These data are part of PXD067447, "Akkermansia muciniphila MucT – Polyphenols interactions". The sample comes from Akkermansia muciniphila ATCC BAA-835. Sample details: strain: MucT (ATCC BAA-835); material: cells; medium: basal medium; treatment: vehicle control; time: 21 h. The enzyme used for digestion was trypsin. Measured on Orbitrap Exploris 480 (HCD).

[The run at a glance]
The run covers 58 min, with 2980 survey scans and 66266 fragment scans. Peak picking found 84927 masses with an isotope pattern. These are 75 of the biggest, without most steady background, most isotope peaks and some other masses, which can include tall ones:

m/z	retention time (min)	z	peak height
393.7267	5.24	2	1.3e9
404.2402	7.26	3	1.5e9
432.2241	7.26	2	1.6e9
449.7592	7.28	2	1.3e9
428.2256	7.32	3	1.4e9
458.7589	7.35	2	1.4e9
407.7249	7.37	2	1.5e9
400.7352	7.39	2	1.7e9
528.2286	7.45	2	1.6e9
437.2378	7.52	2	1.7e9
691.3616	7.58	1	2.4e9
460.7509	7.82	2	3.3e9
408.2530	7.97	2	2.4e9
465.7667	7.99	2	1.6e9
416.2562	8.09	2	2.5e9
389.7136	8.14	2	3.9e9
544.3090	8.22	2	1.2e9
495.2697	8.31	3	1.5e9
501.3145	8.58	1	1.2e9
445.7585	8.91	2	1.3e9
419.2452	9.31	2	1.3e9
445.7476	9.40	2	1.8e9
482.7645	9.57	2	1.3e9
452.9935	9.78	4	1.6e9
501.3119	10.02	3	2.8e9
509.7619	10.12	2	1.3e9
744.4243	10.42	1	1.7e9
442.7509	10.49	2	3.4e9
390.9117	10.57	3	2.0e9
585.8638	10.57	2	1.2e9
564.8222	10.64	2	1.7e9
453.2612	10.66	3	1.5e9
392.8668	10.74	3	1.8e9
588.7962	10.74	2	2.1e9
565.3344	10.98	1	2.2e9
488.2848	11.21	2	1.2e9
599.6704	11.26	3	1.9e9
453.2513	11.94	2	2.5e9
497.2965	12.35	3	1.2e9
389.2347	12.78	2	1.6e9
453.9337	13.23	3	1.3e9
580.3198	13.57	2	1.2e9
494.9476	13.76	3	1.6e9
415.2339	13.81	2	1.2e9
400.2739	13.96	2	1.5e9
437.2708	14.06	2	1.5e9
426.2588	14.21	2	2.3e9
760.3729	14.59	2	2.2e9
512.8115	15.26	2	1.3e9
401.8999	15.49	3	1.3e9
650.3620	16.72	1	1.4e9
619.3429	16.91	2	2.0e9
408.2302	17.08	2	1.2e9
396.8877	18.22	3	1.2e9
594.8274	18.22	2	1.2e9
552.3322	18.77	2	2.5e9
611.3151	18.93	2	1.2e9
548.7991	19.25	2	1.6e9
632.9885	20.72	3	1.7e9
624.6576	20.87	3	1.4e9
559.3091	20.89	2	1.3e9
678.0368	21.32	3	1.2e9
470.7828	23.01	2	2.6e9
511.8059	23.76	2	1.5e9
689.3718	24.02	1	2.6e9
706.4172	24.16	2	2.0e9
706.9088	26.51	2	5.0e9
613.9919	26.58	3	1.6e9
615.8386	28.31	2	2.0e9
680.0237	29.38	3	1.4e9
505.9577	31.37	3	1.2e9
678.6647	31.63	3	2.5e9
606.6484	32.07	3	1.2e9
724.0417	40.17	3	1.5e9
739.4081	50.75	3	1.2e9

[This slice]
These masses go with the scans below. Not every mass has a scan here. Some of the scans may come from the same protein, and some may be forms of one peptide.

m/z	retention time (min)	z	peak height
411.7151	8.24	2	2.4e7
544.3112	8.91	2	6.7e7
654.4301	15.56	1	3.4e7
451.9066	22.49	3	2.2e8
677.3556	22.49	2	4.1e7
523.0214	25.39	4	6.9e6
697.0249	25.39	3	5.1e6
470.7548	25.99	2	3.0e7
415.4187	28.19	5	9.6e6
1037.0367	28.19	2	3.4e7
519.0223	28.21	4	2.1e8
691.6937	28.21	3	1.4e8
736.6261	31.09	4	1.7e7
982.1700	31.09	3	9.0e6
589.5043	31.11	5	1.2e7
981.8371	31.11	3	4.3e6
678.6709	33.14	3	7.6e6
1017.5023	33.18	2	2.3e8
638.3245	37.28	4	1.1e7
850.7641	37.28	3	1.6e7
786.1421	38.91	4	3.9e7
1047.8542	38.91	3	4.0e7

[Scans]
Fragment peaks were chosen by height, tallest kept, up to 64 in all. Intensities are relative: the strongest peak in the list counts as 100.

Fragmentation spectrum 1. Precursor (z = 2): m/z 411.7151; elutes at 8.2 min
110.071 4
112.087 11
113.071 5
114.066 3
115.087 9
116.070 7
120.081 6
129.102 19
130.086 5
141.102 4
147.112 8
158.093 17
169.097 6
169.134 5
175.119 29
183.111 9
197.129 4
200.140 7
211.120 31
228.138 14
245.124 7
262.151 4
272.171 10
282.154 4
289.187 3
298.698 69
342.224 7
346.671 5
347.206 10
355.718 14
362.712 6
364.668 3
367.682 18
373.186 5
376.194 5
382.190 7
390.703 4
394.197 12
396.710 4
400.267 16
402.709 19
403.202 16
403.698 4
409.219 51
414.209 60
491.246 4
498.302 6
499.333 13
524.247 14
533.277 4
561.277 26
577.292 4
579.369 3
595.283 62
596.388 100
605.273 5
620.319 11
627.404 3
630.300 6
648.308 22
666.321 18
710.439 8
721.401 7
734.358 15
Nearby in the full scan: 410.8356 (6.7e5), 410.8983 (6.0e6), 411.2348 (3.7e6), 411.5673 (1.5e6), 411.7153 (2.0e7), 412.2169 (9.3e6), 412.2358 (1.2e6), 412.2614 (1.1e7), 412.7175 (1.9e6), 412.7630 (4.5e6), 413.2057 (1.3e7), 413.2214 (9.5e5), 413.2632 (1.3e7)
Assigned peaks:
  175.119 y1 +R
  262.151 y2 +S
  409.219 y3 +F
  524.247 y4 +D
  595.283 y5 +A
  376.194 y6(2+) +R
  414.209 b4
  561.277 b5 +F
  648.308 b6 +S
  158.093 y1-NH3
  245.124 y2-NH3
  734.358 y6-NH3
  367.682 y6-NH3(2+)
  211.120 b2-NH3
  282.154 b3-NH3
  630.300 b6-H2O
  620.319 a6
  402.709 parent-H2O(2+)
  403.202 parent-NH3(2+)
  112.087 imm(R-NH3)
  120.081 imm(F)
Call: ARADFSR (0.99)
Protein: Methylmalonyl-CoA mutase (Amuc_1984, B2UNS9)

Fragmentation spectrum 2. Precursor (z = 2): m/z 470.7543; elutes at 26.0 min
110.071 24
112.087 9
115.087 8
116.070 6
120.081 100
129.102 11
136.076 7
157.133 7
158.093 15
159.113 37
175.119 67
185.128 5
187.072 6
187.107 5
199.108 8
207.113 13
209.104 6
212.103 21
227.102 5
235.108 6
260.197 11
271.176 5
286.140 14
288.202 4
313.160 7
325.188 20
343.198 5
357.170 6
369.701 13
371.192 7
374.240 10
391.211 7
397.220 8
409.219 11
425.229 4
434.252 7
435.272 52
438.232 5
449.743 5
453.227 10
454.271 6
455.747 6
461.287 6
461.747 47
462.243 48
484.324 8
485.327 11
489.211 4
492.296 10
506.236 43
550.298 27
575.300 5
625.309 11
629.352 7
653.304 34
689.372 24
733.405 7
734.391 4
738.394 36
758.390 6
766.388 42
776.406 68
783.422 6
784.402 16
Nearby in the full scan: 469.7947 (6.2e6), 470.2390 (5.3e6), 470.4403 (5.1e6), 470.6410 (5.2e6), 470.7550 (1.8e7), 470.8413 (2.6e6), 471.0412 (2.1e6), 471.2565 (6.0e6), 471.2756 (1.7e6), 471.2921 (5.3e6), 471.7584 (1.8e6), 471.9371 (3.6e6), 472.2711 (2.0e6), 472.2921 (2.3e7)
Assigned peaks:
  175.119 y1 +R
  288.202 y2 +L
  435.272 y3 +F
  550.298 y4 +D
  397.220 y6(2+) +SR
  235.108 b2 +FS
  391.211 b3 +R
  506.236 b4 +D
  653.304 b5 +F
  766.388 b6 +L
  158.093 y1-NH3
  271.176 y2-NH3
  689.372 y5-NH3
  776.406 y6-NH3
  489.211 b4-NH3
  207.113 a2
  625.309 a5
  738.394 a6
  461.747 parent-H2O(2+)
  462.243 parent-NH3(2+)
  112.087 imm(R-NH3)
  120.081 imm(F)
Call: FSRDFLR (0.99)
Protein: Methylmalonyl-CoA mutase (Amuc_1984, B2UNS9)

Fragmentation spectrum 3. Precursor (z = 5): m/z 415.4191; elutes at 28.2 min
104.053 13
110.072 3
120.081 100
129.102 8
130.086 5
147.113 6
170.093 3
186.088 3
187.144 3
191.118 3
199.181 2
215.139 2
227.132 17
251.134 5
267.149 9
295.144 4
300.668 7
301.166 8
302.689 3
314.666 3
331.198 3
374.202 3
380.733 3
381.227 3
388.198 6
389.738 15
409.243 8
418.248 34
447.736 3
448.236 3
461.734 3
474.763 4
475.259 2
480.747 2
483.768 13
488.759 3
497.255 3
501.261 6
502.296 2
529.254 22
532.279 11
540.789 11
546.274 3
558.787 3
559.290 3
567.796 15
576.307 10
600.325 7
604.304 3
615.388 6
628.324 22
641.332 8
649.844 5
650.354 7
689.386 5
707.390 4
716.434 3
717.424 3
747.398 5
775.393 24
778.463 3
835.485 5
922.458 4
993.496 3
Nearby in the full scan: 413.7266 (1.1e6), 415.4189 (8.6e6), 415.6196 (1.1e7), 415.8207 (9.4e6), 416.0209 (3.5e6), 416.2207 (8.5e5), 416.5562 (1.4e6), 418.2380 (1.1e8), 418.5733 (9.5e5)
Assigned peaks:
  147.113 y1 +K
  778.463 y6
  389.738 y6(2+)
  835.485 y7 +G
  418.248 y7(2+)
  483.768 y8(2+) +M
  540.789 y9(2+) +N
  576.307 y10(2+) +A
  649.844 y11(2+) +F
  559.290 y14(3+) +MVF
  301.166 b3 +GSR
  529.254 b5 +PM
  628.324 b6 +V
  314.666 b6(2+)
  775.393 b7 +F
  388.198 b7(2+)
  922.458 b8 +F
  461.734 b8(2+)
  993.496 b9 +A
  497.255 b9(2+)
  129.102 y1-H2O
  130.086 y1-NH3
  381.227 y6-NH3(2+)
  475.259 y8-NH3(2+)
  532.279 y9-NH3(2+)
  567.796 y10-NH3(2+)
  641.332 y11-NH3(2+)
  501.261 a5
  600.325 a6
  747.398 a7
  186.088 internal AN
  267.149 internal FF-CO
  295.144 internal FF
  104.053 imm(M)
  110.072 imm(H)
  120.081 imm(F)
Call: GSRPMVFFANMGPLRQHK (0.99)
Protein: Methylmalonyl-CoA mutase (Amuc_1984, B2UNS9)

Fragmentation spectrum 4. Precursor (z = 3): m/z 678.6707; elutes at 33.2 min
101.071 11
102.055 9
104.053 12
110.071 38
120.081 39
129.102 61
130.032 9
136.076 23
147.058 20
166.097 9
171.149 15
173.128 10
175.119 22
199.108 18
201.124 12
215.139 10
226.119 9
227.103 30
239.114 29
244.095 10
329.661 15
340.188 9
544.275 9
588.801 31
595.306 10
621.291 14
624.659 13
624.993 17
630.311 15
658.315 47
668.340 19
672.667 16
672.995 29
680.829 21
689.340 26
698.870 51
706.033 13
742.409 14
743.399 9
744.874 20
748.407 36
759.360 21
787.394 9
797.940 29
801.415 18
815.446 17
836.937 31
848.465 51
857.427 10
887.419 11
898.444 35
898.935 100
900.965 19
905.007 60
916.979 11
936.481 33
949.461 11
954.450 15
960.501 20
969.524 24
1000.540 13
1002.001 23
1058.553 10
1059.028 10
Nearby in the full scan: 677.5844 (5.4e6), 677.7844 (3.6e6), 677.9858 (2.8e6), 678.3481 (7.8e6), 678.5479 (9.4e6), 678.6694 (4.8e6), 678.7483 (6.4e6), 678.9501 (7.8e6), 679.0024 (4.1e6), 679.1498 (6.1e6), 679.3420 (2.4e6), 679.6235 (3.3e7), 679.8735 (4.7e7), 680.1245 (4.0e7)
Assigned peaks:
  175.119 y1 +R
  658.315 y6
  329.661 y6(2+)
  759.360 y7 +T
  887.419 y8 +Q
  630.311 y12(2+)
  621.291 y12-H2O(2+)
  101.071 a2
  672.667 parent-H2O(3+)
  672.995 parent-NH3(3+)
  102.055 imm(E)
  120.081 imm(F)
  136.076 imm(Y)
Call: AGGLDVVYPAGFQTPEDAAR (0.90)
Protein: Methylmalonyl-CoA mutase (Amuc_1984, B2UNS9)

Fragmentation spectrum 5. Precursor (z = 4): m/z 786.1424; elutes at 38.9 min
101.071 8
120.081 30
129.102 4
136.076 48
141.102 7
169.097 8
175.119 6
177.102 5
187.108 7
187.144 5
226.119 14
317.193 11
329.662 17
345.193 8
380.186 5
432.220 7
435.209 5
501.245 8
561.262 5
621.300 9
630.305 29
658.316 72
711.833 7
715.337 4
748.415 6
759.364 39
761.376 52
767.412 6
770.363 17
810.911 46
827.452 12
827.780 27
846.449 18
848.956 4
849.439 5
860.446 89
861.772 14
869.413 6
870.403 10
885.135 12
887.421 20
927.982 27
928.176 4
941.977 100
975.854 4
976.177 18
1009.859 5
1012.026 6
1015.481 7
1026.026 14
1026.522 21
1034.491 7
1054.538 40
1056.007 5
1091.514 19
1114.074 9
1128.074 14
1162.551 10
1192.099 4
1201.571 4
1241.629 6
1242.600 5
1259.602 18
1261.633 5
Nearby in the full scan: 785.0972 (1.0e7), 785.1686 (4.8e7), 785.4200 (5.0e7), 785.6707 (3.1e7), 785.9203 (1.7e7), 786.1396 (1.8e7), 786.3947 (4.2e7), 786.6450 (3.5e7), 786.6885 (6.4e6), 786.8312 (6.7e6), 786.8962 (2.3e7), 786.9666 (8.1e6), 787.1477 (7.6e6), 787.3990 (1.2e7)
Compared with scan 4, the neutral mass is about 1107.55 Da heavier. The peaks in common include that scan's y1, y6, y6(2+), y7, y8 and y12(2+).
Assigned peaks:
  175.119 y1 +R
  317.193 y3 +AA
  432.220 y4 +D
  561.262 y5 +E
  658.316 y6 +P
  329.662 y6(2+)
  759.364 y7 +T
  380.186 y7(2+)
  887.421 y8 +Q
  1034.491 y9 +F
  1091.514 y10 +G
  1162.551 y11 +A
  1259.602 y12 +P
  630.305 y12(2+)
  711.833 y13(2+) +Y
  761.376 b14(2+)
  810.911 b15(2+) +V
  860.446 b16(2+) +V
  941.977 b17(2+) +Y
  1026.026 b19(2+) +PA
  1054.538 b20(2+) +G
  1128.074 b21(2+) +F
  1192.099 b22(2+) +Q
  869.413 y8-H2O
  870.403 y8-NH3
  435.209 y8-H2O(2+)
  621.300 y12-H2O(2+)
  141.102 internal PA-CO
  169.097 internal PA
  226.119 internal PAG
  501.245 internal PAGFQ
  101.071 imm(Q)
  120.081 imm(F)
  136.076 imm(Y)
  1026.522 b19(2+) M+1
Call: ADFSRDFLRAGGLDVVYPAGFQTPEDAAR (0.99)
Protein: Methylmalonyl-CoA mutase (Amuc_1984, B2UNS9)

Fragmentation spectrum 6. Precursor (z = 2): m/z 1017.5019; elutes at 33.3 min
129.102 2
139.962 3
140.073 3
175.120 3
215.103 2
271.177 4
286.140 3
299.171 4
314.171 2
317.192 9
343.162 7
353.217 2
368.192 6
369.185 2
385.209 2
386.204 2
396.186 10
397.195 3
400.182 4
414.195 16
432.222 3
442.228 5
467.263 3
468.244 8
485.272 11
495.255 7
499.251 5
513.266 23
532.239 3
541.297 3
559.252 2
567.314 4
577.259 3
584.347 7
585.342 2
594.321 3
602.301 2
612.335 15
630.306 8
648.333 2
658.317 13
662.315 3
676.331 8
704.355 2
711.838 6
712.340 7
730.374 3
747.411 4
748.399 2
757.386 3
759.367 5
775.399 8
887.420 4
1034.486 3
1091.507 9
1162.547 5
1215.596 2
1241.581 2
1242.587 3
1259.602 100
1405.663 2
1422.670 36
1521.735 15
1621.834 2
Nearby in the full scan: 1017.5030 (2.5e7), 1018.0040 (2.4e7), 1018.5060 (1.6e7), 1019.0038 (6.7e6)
Same neutral mass as scan 4, at another charge and at about the same time. The peaks in common include scan 4's y1, y6, y7, y8 and y12(2+).
Assigned peaks:
  175.120 y1 +R
  317.192 y3 +AA
  432.222 y4 +D
  658.317 y6 +PE
  759.367 y7 +T
  887.420 y8 +Q
  1034.486 y9 +F
  1091.507 y10 +G
  1162.547 y11 +A
  1259.602 y12 +P
  630.306 y12(2+)
  1422.670 y13 +Y
  711.838 y13(2+)
  1521.735 y14 +V
  299.171 b4
  414.195 b5 +D
  513.266 b6 +V
  612.335 b7 +V
  775.399 b8 +Y
  1241.581 y12-H2O
  1242.587 y12-NH3
  396.186 b5-H2O
  495.255 b6-H2O
  594.321 b7-H2O
  757.386 b8-H2O
  271.177 a4
  386.204 a5
  485.272 a6
  215.103 internal DV
  286.140 internal GLD
  314.171 internal DVV
  343.162 internal GGLD
  385.209 internal GLDV
  712.340 y13(2+) M+1
Call: AGGLDVVYPAGFQTPEDAAR (0.99)
Protein: Methylmalonyl-CoA mutase (Amuc_1984, B2UNS9)

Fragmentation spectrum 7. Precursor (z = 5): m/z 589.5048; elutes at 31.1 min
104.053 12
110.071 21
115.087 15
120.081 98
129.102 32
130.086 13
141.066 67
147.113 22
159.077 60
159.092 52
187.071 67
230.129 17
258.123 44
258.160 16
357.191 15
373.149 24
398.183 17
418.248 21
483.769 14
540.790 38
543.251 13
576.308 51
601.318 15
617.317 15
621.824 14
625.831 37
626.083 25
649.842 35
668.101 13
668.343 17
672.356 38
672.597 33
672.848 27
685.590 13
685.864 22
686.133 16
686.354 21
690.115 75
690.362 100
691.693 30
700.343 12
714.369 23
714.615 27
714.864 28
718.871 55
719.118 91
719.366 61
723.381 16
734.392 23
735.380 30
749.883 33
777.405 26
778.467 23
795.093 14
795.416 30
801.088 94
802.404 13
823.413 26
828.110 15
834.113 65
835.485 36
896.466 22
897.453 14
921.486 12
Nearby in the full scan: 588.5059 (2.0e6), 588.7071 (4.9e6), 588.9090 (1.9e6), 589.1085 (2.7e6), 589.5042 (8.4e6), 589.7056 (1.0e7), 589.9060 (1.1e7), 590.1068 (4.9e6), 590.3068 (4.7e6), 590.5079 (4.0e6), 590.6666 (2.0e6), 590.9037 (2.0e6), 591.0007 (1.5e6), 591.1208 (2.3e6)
Compared with scan 3, this peptide measures about 870.43 Da heavier. Recurring here: scan 3's y1, y6, y7, y7(2+), y8(2+), y9(2+), y10(2+) and y11(2+). Moved by the same mass, divided by the ion's charge: that scan's b6(2+) to 749.883 (b14(2+) here), b7(2+) to 823.413 (b15(2+) here).
Assigned peaks:
  147.113 y1 +K
  778.467 y6
  835.485 y7 +G
  418.248 y7(2+)
  483.769 y8(2+) +M
  540.790 y9(2+) +N
  576.308 y10(2+) +A
  649.842 y11(2+) +F
  723.381 y12(2+) +F
  691.693 y18(3+)
  734.392 y19(3+) +K
  777.405 y20(3+) +E
  801.088 y21(3+) +A
  834.113 y22(3+) +V
  187.071 b2 +AD
  543.251 b5 +AWV
  700.343 b13(2+)
  749.883 b14(2+) +V
  823.413 b15(2+) +F
  129.102 y1-H2O
  130.086 y1-NH3
  714.864 y12-NH3(2+)
  159.077 a2
  230.129 internal AW-CO
  258.123 internal AW
  357.191 internal AWV
  373.149 internal DAW
  104.053 imm(M)
  110.071 imm(H)
  120.081 imm(F)
  159.092 imm(W)
Call: ADAWVAEKGSRPMVFFANMGPLRQHK (0.99)
Protein: Methylmalonyl-CoA mutase (Amuc_1984, B2UNS9)

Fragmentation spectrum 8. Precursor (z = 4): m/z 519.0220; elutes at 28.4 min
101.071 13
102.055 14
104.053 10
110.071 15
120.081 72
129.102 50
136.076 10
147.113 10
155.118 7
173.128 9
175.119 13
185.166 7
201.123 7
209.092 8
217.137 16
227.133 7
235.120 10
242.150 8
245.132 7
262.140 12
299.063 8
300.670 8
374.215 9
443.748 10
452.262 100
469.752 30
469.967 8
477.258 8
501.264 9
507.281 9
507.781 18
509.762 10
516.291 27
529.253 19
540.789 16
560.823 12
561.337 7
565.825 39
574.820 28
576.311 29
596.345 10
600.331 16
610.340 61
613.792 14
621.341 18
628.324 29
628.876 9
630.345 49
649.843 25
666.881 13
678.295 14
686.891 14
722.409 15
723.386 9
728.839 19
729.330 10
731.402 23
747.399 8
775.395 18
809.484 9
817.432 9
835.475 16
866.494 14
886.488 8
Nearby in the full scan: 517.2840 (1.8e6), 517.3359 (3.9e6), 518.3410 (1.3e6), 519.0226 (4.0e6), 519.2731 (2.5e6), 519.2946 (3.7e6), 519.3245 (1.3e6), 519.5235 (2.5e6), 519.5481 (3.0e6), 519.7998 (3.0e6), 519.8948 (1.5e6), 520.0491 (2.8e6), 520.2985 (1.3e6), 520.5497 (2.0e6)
Same neutral mass as scan 3, in a different charge state and at about the same time. The peaks in common include scan 3's b5, b6, b7, y1, y7, y9(2+), y10(2+) and y11(2+).
Assigned peaks:
  147.113 y1 +K
  835.475 y7
  540.789 y9(2+) +NM
  576.311 y10(2+) +A
  649.843 y11(2+) +F
  723.386 y12(2+) +F
  529.253 b5
  628.324 b6 +V
  775.395 b7 +F
  129.102 y1-H2O
  600.331 a6
  747.399 a7
  101.071 imm(Q)
  104.053 imm(M)
  110.071 imm(H)
  120.081 imm(F)
Call: GSRPMVFFANMGPLRQHK (0.90)
Protein: Methylmalonyl-CoA mutase (Amuc_1984, B2UNS9)

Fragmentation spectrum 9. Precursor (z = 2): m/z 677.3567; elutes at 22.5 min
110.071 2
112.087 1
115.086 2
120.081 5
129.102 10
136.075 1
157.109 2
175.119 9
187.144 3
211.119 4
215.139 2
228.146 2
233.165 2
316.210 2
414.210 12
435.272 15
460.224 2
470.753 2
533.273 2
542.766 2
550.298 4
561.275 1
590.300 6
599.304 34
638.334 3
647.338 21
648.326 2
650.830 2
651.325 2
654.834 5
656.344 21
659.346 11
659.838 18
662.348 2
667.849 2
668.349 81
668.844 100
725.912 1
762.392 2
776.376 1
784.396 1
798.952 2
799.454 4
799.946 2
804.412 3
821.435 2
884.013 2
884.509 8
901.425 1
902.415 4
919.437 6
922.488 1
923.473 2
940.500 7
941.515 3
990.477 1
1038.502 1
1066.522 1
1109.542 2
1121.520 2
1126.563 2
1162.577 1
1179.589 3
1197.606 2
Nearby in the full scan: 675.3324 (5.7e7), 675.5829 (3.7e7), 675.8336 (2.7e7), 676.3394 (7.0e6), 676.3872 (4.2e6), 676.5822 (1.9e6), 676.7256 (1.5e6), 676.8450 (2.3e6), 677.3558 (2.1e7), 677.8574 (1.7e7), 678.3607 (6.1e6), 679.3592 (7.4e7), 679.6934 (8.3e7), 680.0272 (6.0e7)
Relative to scan 2, this peptide measures about 413.20 Da heavier. Shared peaks include scan 2's y1, y3 and y4. Moved by the same mass: scan 2's b3 to 804.412 (b7 here), b4 to 919.437 (b8 here), b6 to 1179.589 (b10 here).
Assigned peaks:
  175.119 y1 +R
  435.272 y3 +FL
  550.298 y4 +D
  940.500 y7 +FSR
  470.753 y7(2+)
  1126.563 y9 +AD
  228.146 b2 +AR
  414.210 b4 +AD
  561.275 b5 +F
  804.412 b7 +SR
  919.437 b8 +D
  460.224 b8(2+)
  1179.589 b10 +FL
  590.300 b10(2+)
  157.109 y1-H2O
  533.273 y4-NH3
  922.488 y7-H2O
  923.473 y7-NH3
  1038.502 y8-NH3
  1109.542 y9-NH3
  211.119 b2-NH3
  901.425 b8-H2O
  902.415 b8-NH3
  668.349 parent-H2O(2+)
  668.844 parent-NH3(2+)
  112.087 imm(R-NH3)
  120.081 imm(F)
Call: ARADFSRDFLR (0.99)
Protein: Methylmalonyl-CoA mutase (Amuc_1984, B2UNS9)

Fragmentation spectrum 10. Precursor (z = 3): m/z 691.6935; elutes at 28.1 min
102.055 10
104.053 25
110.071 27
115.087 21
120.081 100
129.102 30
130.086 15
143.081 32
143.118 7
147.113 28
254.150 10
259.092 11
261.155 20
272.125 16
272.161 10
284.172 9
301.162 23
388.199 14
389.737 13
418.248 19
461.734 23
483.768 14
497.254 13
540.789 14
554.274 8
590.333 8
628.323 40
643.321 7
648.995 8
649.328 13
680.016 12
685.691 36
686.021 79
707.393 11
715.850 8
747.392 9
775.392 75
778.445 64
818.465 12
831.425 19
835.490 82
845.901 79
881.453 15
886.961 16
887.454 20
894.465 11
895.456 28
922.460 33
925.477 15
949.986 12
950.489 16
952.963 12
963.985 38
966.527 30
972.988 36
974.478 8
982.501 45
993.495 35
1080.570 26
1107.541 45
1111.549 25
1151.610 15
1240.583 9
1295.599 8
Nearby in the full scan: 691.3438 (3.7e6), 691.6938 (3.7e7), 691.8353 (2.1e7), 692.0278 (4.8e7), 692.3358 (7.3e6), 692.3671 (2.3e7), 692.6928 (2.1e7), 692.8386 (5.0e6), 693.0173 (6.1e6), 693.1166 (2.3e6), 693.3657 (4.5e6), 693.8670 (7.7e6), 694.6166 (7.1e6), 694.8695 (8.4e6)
The same neutral mass as scan 8, in a different charge state and at about the same time. The peaks in common include scan 8's b6, b7, y1, y7 and y9(2+).
Assigned peaks:
  147.113 y1 +K
  284.172 y2 +H
  389.737 y6(2+)
  835.490 y7 +G
  418.248 y7(2+)
  966.527 y8 +M
  483.768 y8(2+)
  1080.570 y9 +N
  540.789 y9(2+)
  1151.610 y10 +A
  886.961 y15(2+)
  301.162 b3 +GSR
  628.323 b6 +PMV
  775.392 b7 +F
  388.199 b7(2+)
  922.460 b8 +F
  461.734 b8(2+)
  993.495 b9 +A
  497.254 b9(2+)
  1107.541 b10 +N
  554.274 b10(2+)
  1295.599 b12 +MG
  831.425 b15(2+) +PLR
  895.456 b16(2+) +Q
  963.985 b17(2+) +H
  129.102 y1-H2O
  130.086 y1-NH3
  818.465 y7-NH3
  747.392 a7
  894.465 a8
  685.691 parent-H2O(3+)
  686.021 parent-NH3(3+)
  104.053 imm(M)
  110.071 imm(H)
  120.081 imm(F)
  887.454 y15(2+) M+1
Call: GSRPMVFFANMGPLRQHK (0.99)
Protein: Methylmalonyl-CoA mutase (Amuc_1984, B2UNS9)
Likely also present: AAEEGFSTCLINK (2+), giving b2 143.081, y2 261.155, b3 272.125, y5 590.333, y8 925.477, y9 982.501, y10 1111.549, y11 1240.583

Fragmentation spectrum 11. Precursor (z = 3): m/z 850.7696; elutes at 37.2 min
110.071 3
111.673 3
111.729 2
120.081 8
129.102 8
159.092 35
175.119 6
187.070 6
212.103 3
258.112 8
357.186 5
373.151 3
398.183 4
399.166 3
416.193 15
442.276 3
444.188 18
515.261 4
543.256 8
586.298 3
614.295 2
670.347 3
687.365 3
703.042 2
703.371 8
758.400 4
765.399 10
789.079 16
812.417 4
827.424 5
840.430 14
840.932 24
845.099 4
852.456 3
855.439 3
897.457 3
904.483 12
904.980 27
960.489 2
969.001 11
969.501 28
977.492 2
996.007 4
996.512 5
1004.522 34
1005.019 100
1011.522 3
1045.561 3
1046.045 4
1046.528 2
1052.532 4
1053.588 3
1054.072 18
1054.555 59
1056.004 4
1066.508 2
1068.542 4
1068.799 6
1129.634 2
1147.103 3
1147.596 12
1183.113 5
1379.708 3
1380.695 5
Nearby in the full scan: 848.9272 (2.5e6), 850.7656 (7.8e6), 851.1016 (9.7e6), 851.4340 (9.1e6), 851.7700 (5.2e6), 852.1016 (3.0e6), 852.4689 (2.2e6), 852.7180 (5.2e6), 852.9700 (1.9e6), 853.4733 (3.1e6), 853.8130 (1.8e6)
Relative to scan 7, this peptide measures about 393.20 Da lighter. Shared peaks include scan 7's b2 and b5. Moved by the same mass: scan 7's y7 to 442.276 (y4 here).
Assigned peaks:
  175.119 y1 +R
  442.276 y4 +GPL
  687.365 y6 +NM
  758.400 y7 +A
  1052.532 y9 +FF
  1379.708 y12 +PMV
  840.430 y15(2+) +GSR
  904.483 y16(2+) +K
  969.001 y17(2+) +E
  1004.522 y18(2+) +A
  1147.103 y20(2+) +WV
  187.070 b2 +AD
  258.112 b3 +A
  444.188 b4 +W
  543.256 b5 +V
  614.295 b6 +A
  586.298 b11(2+)
  670.347 y6-NH3
  960.489 y17-NH3(2+)
  996.007 y18-NH3(2+)
  416.193 a4
  515.261 a5
  845.099 parent-NH3(3+)
  373.151 internal DAW
  120.081 imm(F)
  159.092 imm(W)
  840.932 y15(2+) M+1
  996.512 y18-NH3(2+) M+1
Call: ADAWVAEKGSRPMVFFANMGPLR (0.90)
Protein: Methylmalonyl-CoA mutase (Amuc_1984, B2UNS9)

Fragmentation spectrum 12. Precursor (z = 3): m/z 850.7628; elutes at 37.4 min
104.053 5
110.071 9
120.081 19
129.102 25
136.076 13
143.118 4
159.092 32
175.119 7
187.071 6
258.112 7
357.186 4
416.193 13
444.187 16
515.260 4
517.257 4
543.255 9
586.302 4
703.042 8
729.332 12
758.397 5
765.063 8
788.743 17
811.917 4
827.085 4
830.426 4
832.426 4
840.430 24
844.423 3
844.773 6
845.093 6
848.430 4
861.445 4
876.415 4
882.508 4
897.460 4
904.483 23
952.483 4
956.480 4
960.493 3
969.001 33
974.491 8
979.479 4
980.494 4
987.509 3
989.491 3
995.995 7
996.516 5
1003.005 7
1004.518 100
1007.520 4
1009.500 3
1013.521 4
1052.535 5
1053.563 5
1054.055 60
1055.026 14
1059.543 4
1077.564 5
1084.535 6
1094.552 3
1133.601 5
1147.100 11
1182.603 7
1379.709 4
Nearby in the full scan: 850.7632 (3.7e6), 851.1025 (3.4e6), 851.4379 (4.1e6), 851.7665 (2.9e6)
Same precursor as scan 11 and at about the same time. The peaks in common include scan 11's y7, y9, y12, y15(2+), y16(2+), y17(2+), y18(2+) and y20(2+).
Assigned peaks:
  175.119 y1 +R
  758.397 y7
  1052.535 y9 +FF
  1379.709 y12 +PMV
  811.917 y14(2+) +SR
  840.430 y15(2+) +G
  904.483 y16(2+) +K
  969.001 y17(2+) +E
  1004.518 y18(2+) +A
  1054.055 y19(2+) +V
  1147.100 y20(2+) +W
  765.063 y20(3+)
  1182.603 y21(2+) +A
  788.743 y21(3+)
  827.085 y22(3+) +D
  187.071 b2 +AD
  258.112 b3 +A
  444.187 b4 +W
  543.255 b5 +V
  586.302 b11(2+)
  989.491 b18(2+)
  1055.026 b19(2+) +M
  960.493 y17-NH3(2+)
  995.995 y18-NH3(2+)
  980.494 b18-H2O(2+)
  416.193 a4
  515.260 a5
  844.773 parent-H2O(3+)
  845.093 parent-NH3(3+)
  104.053 imm(M)
  120.081 imm(F)
  159.092 imm(W)
Call: ADAWVAEKGSRPMVFFANMGPLR (0.99)
Protein: Methylmalonyl-CoA mutase (Amuc_1984, B2UNS9)

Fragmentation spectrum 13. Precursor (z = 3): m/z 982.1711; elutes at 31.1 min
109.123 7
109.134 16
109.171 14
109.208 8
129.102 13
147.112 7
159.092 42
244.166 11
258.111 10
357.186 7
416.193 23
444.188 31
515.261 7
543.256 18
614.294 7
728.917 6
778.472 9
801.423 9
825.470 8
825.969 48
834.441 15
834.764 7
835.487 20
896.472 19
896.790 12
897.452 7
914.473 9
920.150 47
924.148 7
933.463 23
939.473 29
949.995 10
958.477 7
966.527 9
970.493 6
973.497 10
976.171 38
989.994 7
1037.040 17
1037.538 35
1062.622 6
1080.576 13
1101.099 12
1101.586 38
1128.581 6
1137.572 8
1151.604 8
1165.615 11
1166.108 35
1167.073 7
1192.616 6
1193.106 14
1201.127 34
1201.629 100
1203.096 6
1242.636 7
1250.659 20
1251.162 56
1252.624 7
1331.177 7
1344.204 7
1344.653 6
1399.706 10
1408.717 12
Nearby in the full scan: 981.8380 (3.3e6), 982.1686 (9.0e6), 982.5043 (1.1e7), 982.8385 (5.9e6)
Assigned peaks:
  147.112 y1 +K
  778.472 y6
  835.487 y7 +G
  966.527 y8 +M
  1080.576 y9 +N
  1151.604 y10 +A
  1037.538 y18(2+)
  1101.586 y19(2+) +K
  1166.108 y20(2+) +E
  1201.629 y21(2+) +A
  1251.162 y22(2+) +V
  1344.204 y23(2+) +W
  896.472 y23(3+)
  920.150 y24(3+) +A
  258.111 b3 +ADA
  444.188 b4 +W
  543.256 b5 +V
  614.294 b6 +A
  897.452 b16(2+)
  989.994 b18(2+) +AN
  1331.177 b24(2+)
  1399.706 b25(2+) +H
  129.102 y1-H2O
  1192.616 y21-H2O(2+)
  1193.106 y21-NH3(2+)
  1242.636 y22-NH3(2+)
  1252.624 b12-NH3
  976.171 parent-H2O(3+)
  159.092 imm(W)
Call: ADAWVAEKGSR(cit)PMVFFANMGPLRQHK (0.20); ADAWVAEKGSRPMVFFAN(deam)MGPLRQHK (0.20)
Positional isomers that this scan does not fully resolve.
Protein: Methylmalonyl-CoA mutase (Amuc_1984, B2UNS9), if the peptide is right

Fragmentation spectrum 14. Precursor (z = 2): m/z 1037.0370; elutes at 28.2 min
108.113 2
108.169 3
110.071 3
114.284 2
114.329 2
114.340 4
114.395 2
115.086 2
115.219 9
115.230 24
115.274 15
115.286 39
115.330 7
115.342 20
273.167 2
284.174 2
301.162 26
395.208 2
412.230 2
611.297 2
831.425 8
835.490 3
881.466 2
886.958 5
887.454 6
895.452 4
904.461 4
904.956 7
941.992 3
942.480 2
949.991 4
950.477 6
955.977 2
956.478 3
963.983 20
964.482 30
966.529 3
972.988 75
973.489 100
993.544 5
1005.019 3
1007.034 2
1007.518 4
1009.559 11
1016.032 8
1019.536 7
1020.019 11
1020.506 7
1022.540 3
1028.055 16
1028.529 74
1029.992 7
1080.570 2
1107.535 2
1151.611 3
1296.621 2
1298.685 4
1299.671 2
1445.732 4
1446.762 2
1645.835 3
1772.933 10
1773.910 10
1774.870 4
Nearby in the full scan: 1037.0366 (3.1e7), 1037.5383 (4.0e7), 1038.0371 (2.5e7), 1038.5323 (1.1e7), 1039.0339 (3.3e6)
The same neutral mass as scan 10, in a different charge state and at about the same time. Recurring here: that scan's b16(2+), b17(2+), y2, y7, y8, y9, y10 and y15(2+).
Assigned peaks:
  284.174 y2 +HK
  412.230 y3 +Q
  835.490 y7
  966.529 y8 +M
  1080.570 y9 +N
  1151.611 y10 +A
  1298.685 y11 +F
  886.958 y15(2+)
  301.162 b3 +GSR
  1107.535 b10
  831.425 b15(2+)
  895.452 b16(2+) +Q
  963.983 b17(2+) +H
  395.208 y3-NH3
  611.297 b6-NH3
  273.167 a3
  1028.529 parent-NH3(2+)
  110.071 imm(H)
  887.454 y15(2+) M+1
  964.482 b17(2+) M+1
Call: GSRPMVFFANMGPLRQHK (0.99)
Protein: Methylmalonyl-CoA mutase (Amuc_1984, B2UNS9)

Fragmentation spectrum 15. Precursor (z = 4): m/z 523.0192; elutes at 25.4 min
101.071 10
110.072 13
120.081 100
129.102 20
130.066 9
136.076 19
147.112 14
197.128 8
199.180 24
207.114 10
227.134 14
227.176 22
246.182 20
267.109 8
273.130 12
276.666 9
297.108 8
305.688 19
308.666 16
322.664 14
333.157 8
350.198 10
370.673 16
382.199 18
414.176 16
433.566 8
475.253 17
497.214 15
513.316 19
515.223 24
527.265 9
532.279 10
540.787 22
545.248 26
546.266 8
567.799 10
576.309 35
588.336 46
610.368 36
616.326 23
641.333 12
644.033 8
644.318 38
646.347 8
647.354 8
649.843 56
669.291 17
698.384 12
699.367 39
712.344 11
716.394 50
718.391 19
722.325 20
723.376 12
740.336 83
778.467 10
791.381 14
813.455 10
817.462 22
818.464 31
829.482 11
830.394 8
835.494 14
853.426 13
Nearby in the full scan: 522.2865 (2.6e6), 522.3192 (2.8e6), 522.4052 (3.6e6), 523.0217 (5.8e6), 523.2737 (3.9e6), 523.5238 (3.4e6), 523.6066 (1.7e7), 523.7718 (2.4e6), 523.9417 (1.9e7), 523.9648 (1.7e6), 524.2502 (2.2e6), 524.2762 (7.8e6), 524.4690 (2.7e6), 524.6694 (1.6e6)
Relative to scan 3, the neutral mass is about 15.99 Da heavier. Recurring here: that scan's y1, y6, y7, y9(2+), y10(2+) and y11(2+). Shifted by that mass, divided by the ion's charge: scan 3's b5 to 545.248, b6 to 644.318, b6(2+) to 322.664, b7 to 791.381.
Assigned peaks:
  147.112 y1 +K
  778.467 y6
  835.494 y7 +G
  540.787 y9(2+) +NM
  576.309 y10(2+) +A
  649.843 y11(2+) +F
  433.566 y11(3+)
  723.376 y12(2+) +F
  545.248 b5
  273.130 b5(2+)
  644.318 b6 +V
  322.664 b6(2+)
  791.381 b7 +F
  129.102 y1-H2O
  818.464 y7-NH3
  475.253 y8-NH3(2+)
  532.279 y9-NH3(2+)
  567.799 y10-NH3(2+)
  641.333 y11-NH3(2+)
  616.326 a6
  333.157 internal FAN
  101.071 imm(Q)
  110.072 imm(H)
  120.081 imm(F)
Call: GSRPM(ox)VFFANMGPLRQHK (0.90)
Protein: Methylmalonyl-CoA mutase (Amuc_1984, B2UNS9)
Likely also present: EHFTPGAIQLNDVK (3+), giving y2 246.182, b2 267.109, b3 414.176, b4 515.223, y5 588.336, y6 716.394, b7 740.336, y7 829.482

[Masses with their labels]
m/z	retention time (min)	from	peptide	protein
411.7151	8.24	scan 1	ARADFSR	Methylmalonyl-CoA mutase (B2UNS9)
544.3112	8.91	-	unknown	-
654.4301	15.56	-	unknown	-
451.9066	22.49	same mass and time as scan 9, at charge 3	ARADFSRDFLR	Methylmalonyl-CoA mutase (B2UNS9)
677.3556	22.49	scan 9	ARADFSRDFLR	Methylmalonyl-CoA mutase (B2UNS9)
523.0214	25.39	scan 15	GSRPM(ox)VFFANMGPLRQHK	Methylmalonyl-CoA mutase (B2UNS9)
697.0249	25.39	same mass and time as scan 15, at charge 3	GSRPM(ox)VFFANMGPLRQHK	Methylmalonyl-CoA mutase (B2UNS9)
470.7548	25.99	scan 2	FSRDFLR	Methylmalonyl-CoA mutase (B2UNS9)
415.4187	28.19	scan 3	GSRPMVFFANMGPLRQHK	Methylmalonyl-CoA mutase (B2UNS9)
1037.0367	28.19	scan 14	GSRPMVFFANMGPLRQHK	Methylmalonyl-CoA mutase (B2UNS9)
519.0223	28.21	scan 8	GSRPMVFFANMGPLRQHK	Methylmalonyl-CoA mutase (B2UNS9)
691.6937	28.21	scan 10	GSRPMVFFANMGPLRQHK	Methylmalonyl-CoA mutase (B2UNS9)
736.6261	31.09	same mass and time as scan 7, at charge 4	ADAWVAEKGSRPMVFFANMGPLRQHK	Methylmalonyl-CoA mutase (B2UNS9)
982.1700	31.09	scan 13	ADAWVAEKGSR(cit)PMVFFANMGPLRQHK (only a guess)	Methylmalonyl-CoA mutase (B2UNS9), if the peptide is right
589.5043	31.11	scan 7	ADAWVAEKGSRPMVFFANMGPLRQHK	Methylmalonyl-CoA mutase (B2UNS9)
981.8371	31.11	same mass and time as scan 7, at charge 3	ADAWVAEKGSRPMVFFANMGPLRQHK	Methylmalonyl-CoA mutase (B2UNS9)
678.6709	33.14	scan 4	AGGLDVVYPAGFQTPEDAAR	Methylmalonyl-CoA mutase (B2UNS9)
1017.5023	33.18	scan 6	AGGLDVVYPAGFQTPEDAAR	Methylmalonyl-CoA mutase (B2UNS9)
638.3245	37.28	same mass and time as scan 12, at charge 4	ADAWVAEKGSRPMVFFANMGPLR	Methylmalonyl-CoA mutase (B2UNS9)
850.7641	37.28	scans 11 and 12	ADAWVAEKGSRPMVFFANMGPLR	Methylmalonyl-CoA mutase (B2UNS9)
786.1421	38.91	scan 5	ADFSRDFLRAGGLDVVYPAGFQTPEDAAR	Methylmalonyl-CoA mutase (B2UNS9)
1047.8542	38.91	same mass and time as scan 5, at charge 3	ADFSRDFLRAGGLDVVYPAGFQTPEDAAR	Methylmalonyl-CoA mutase (B2UNS9)

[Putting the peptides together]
- Scans 1, 2, 3, 4, 5, 6, 7, 8, 9, 10, 11, 12, 14 and 15: 8 peptides of Methylmalonyl-CoA mutase (Amuc_1984, B2UNS9). These scans cover residues 548-604 of its 684 residues. Scan 13 may belong here too.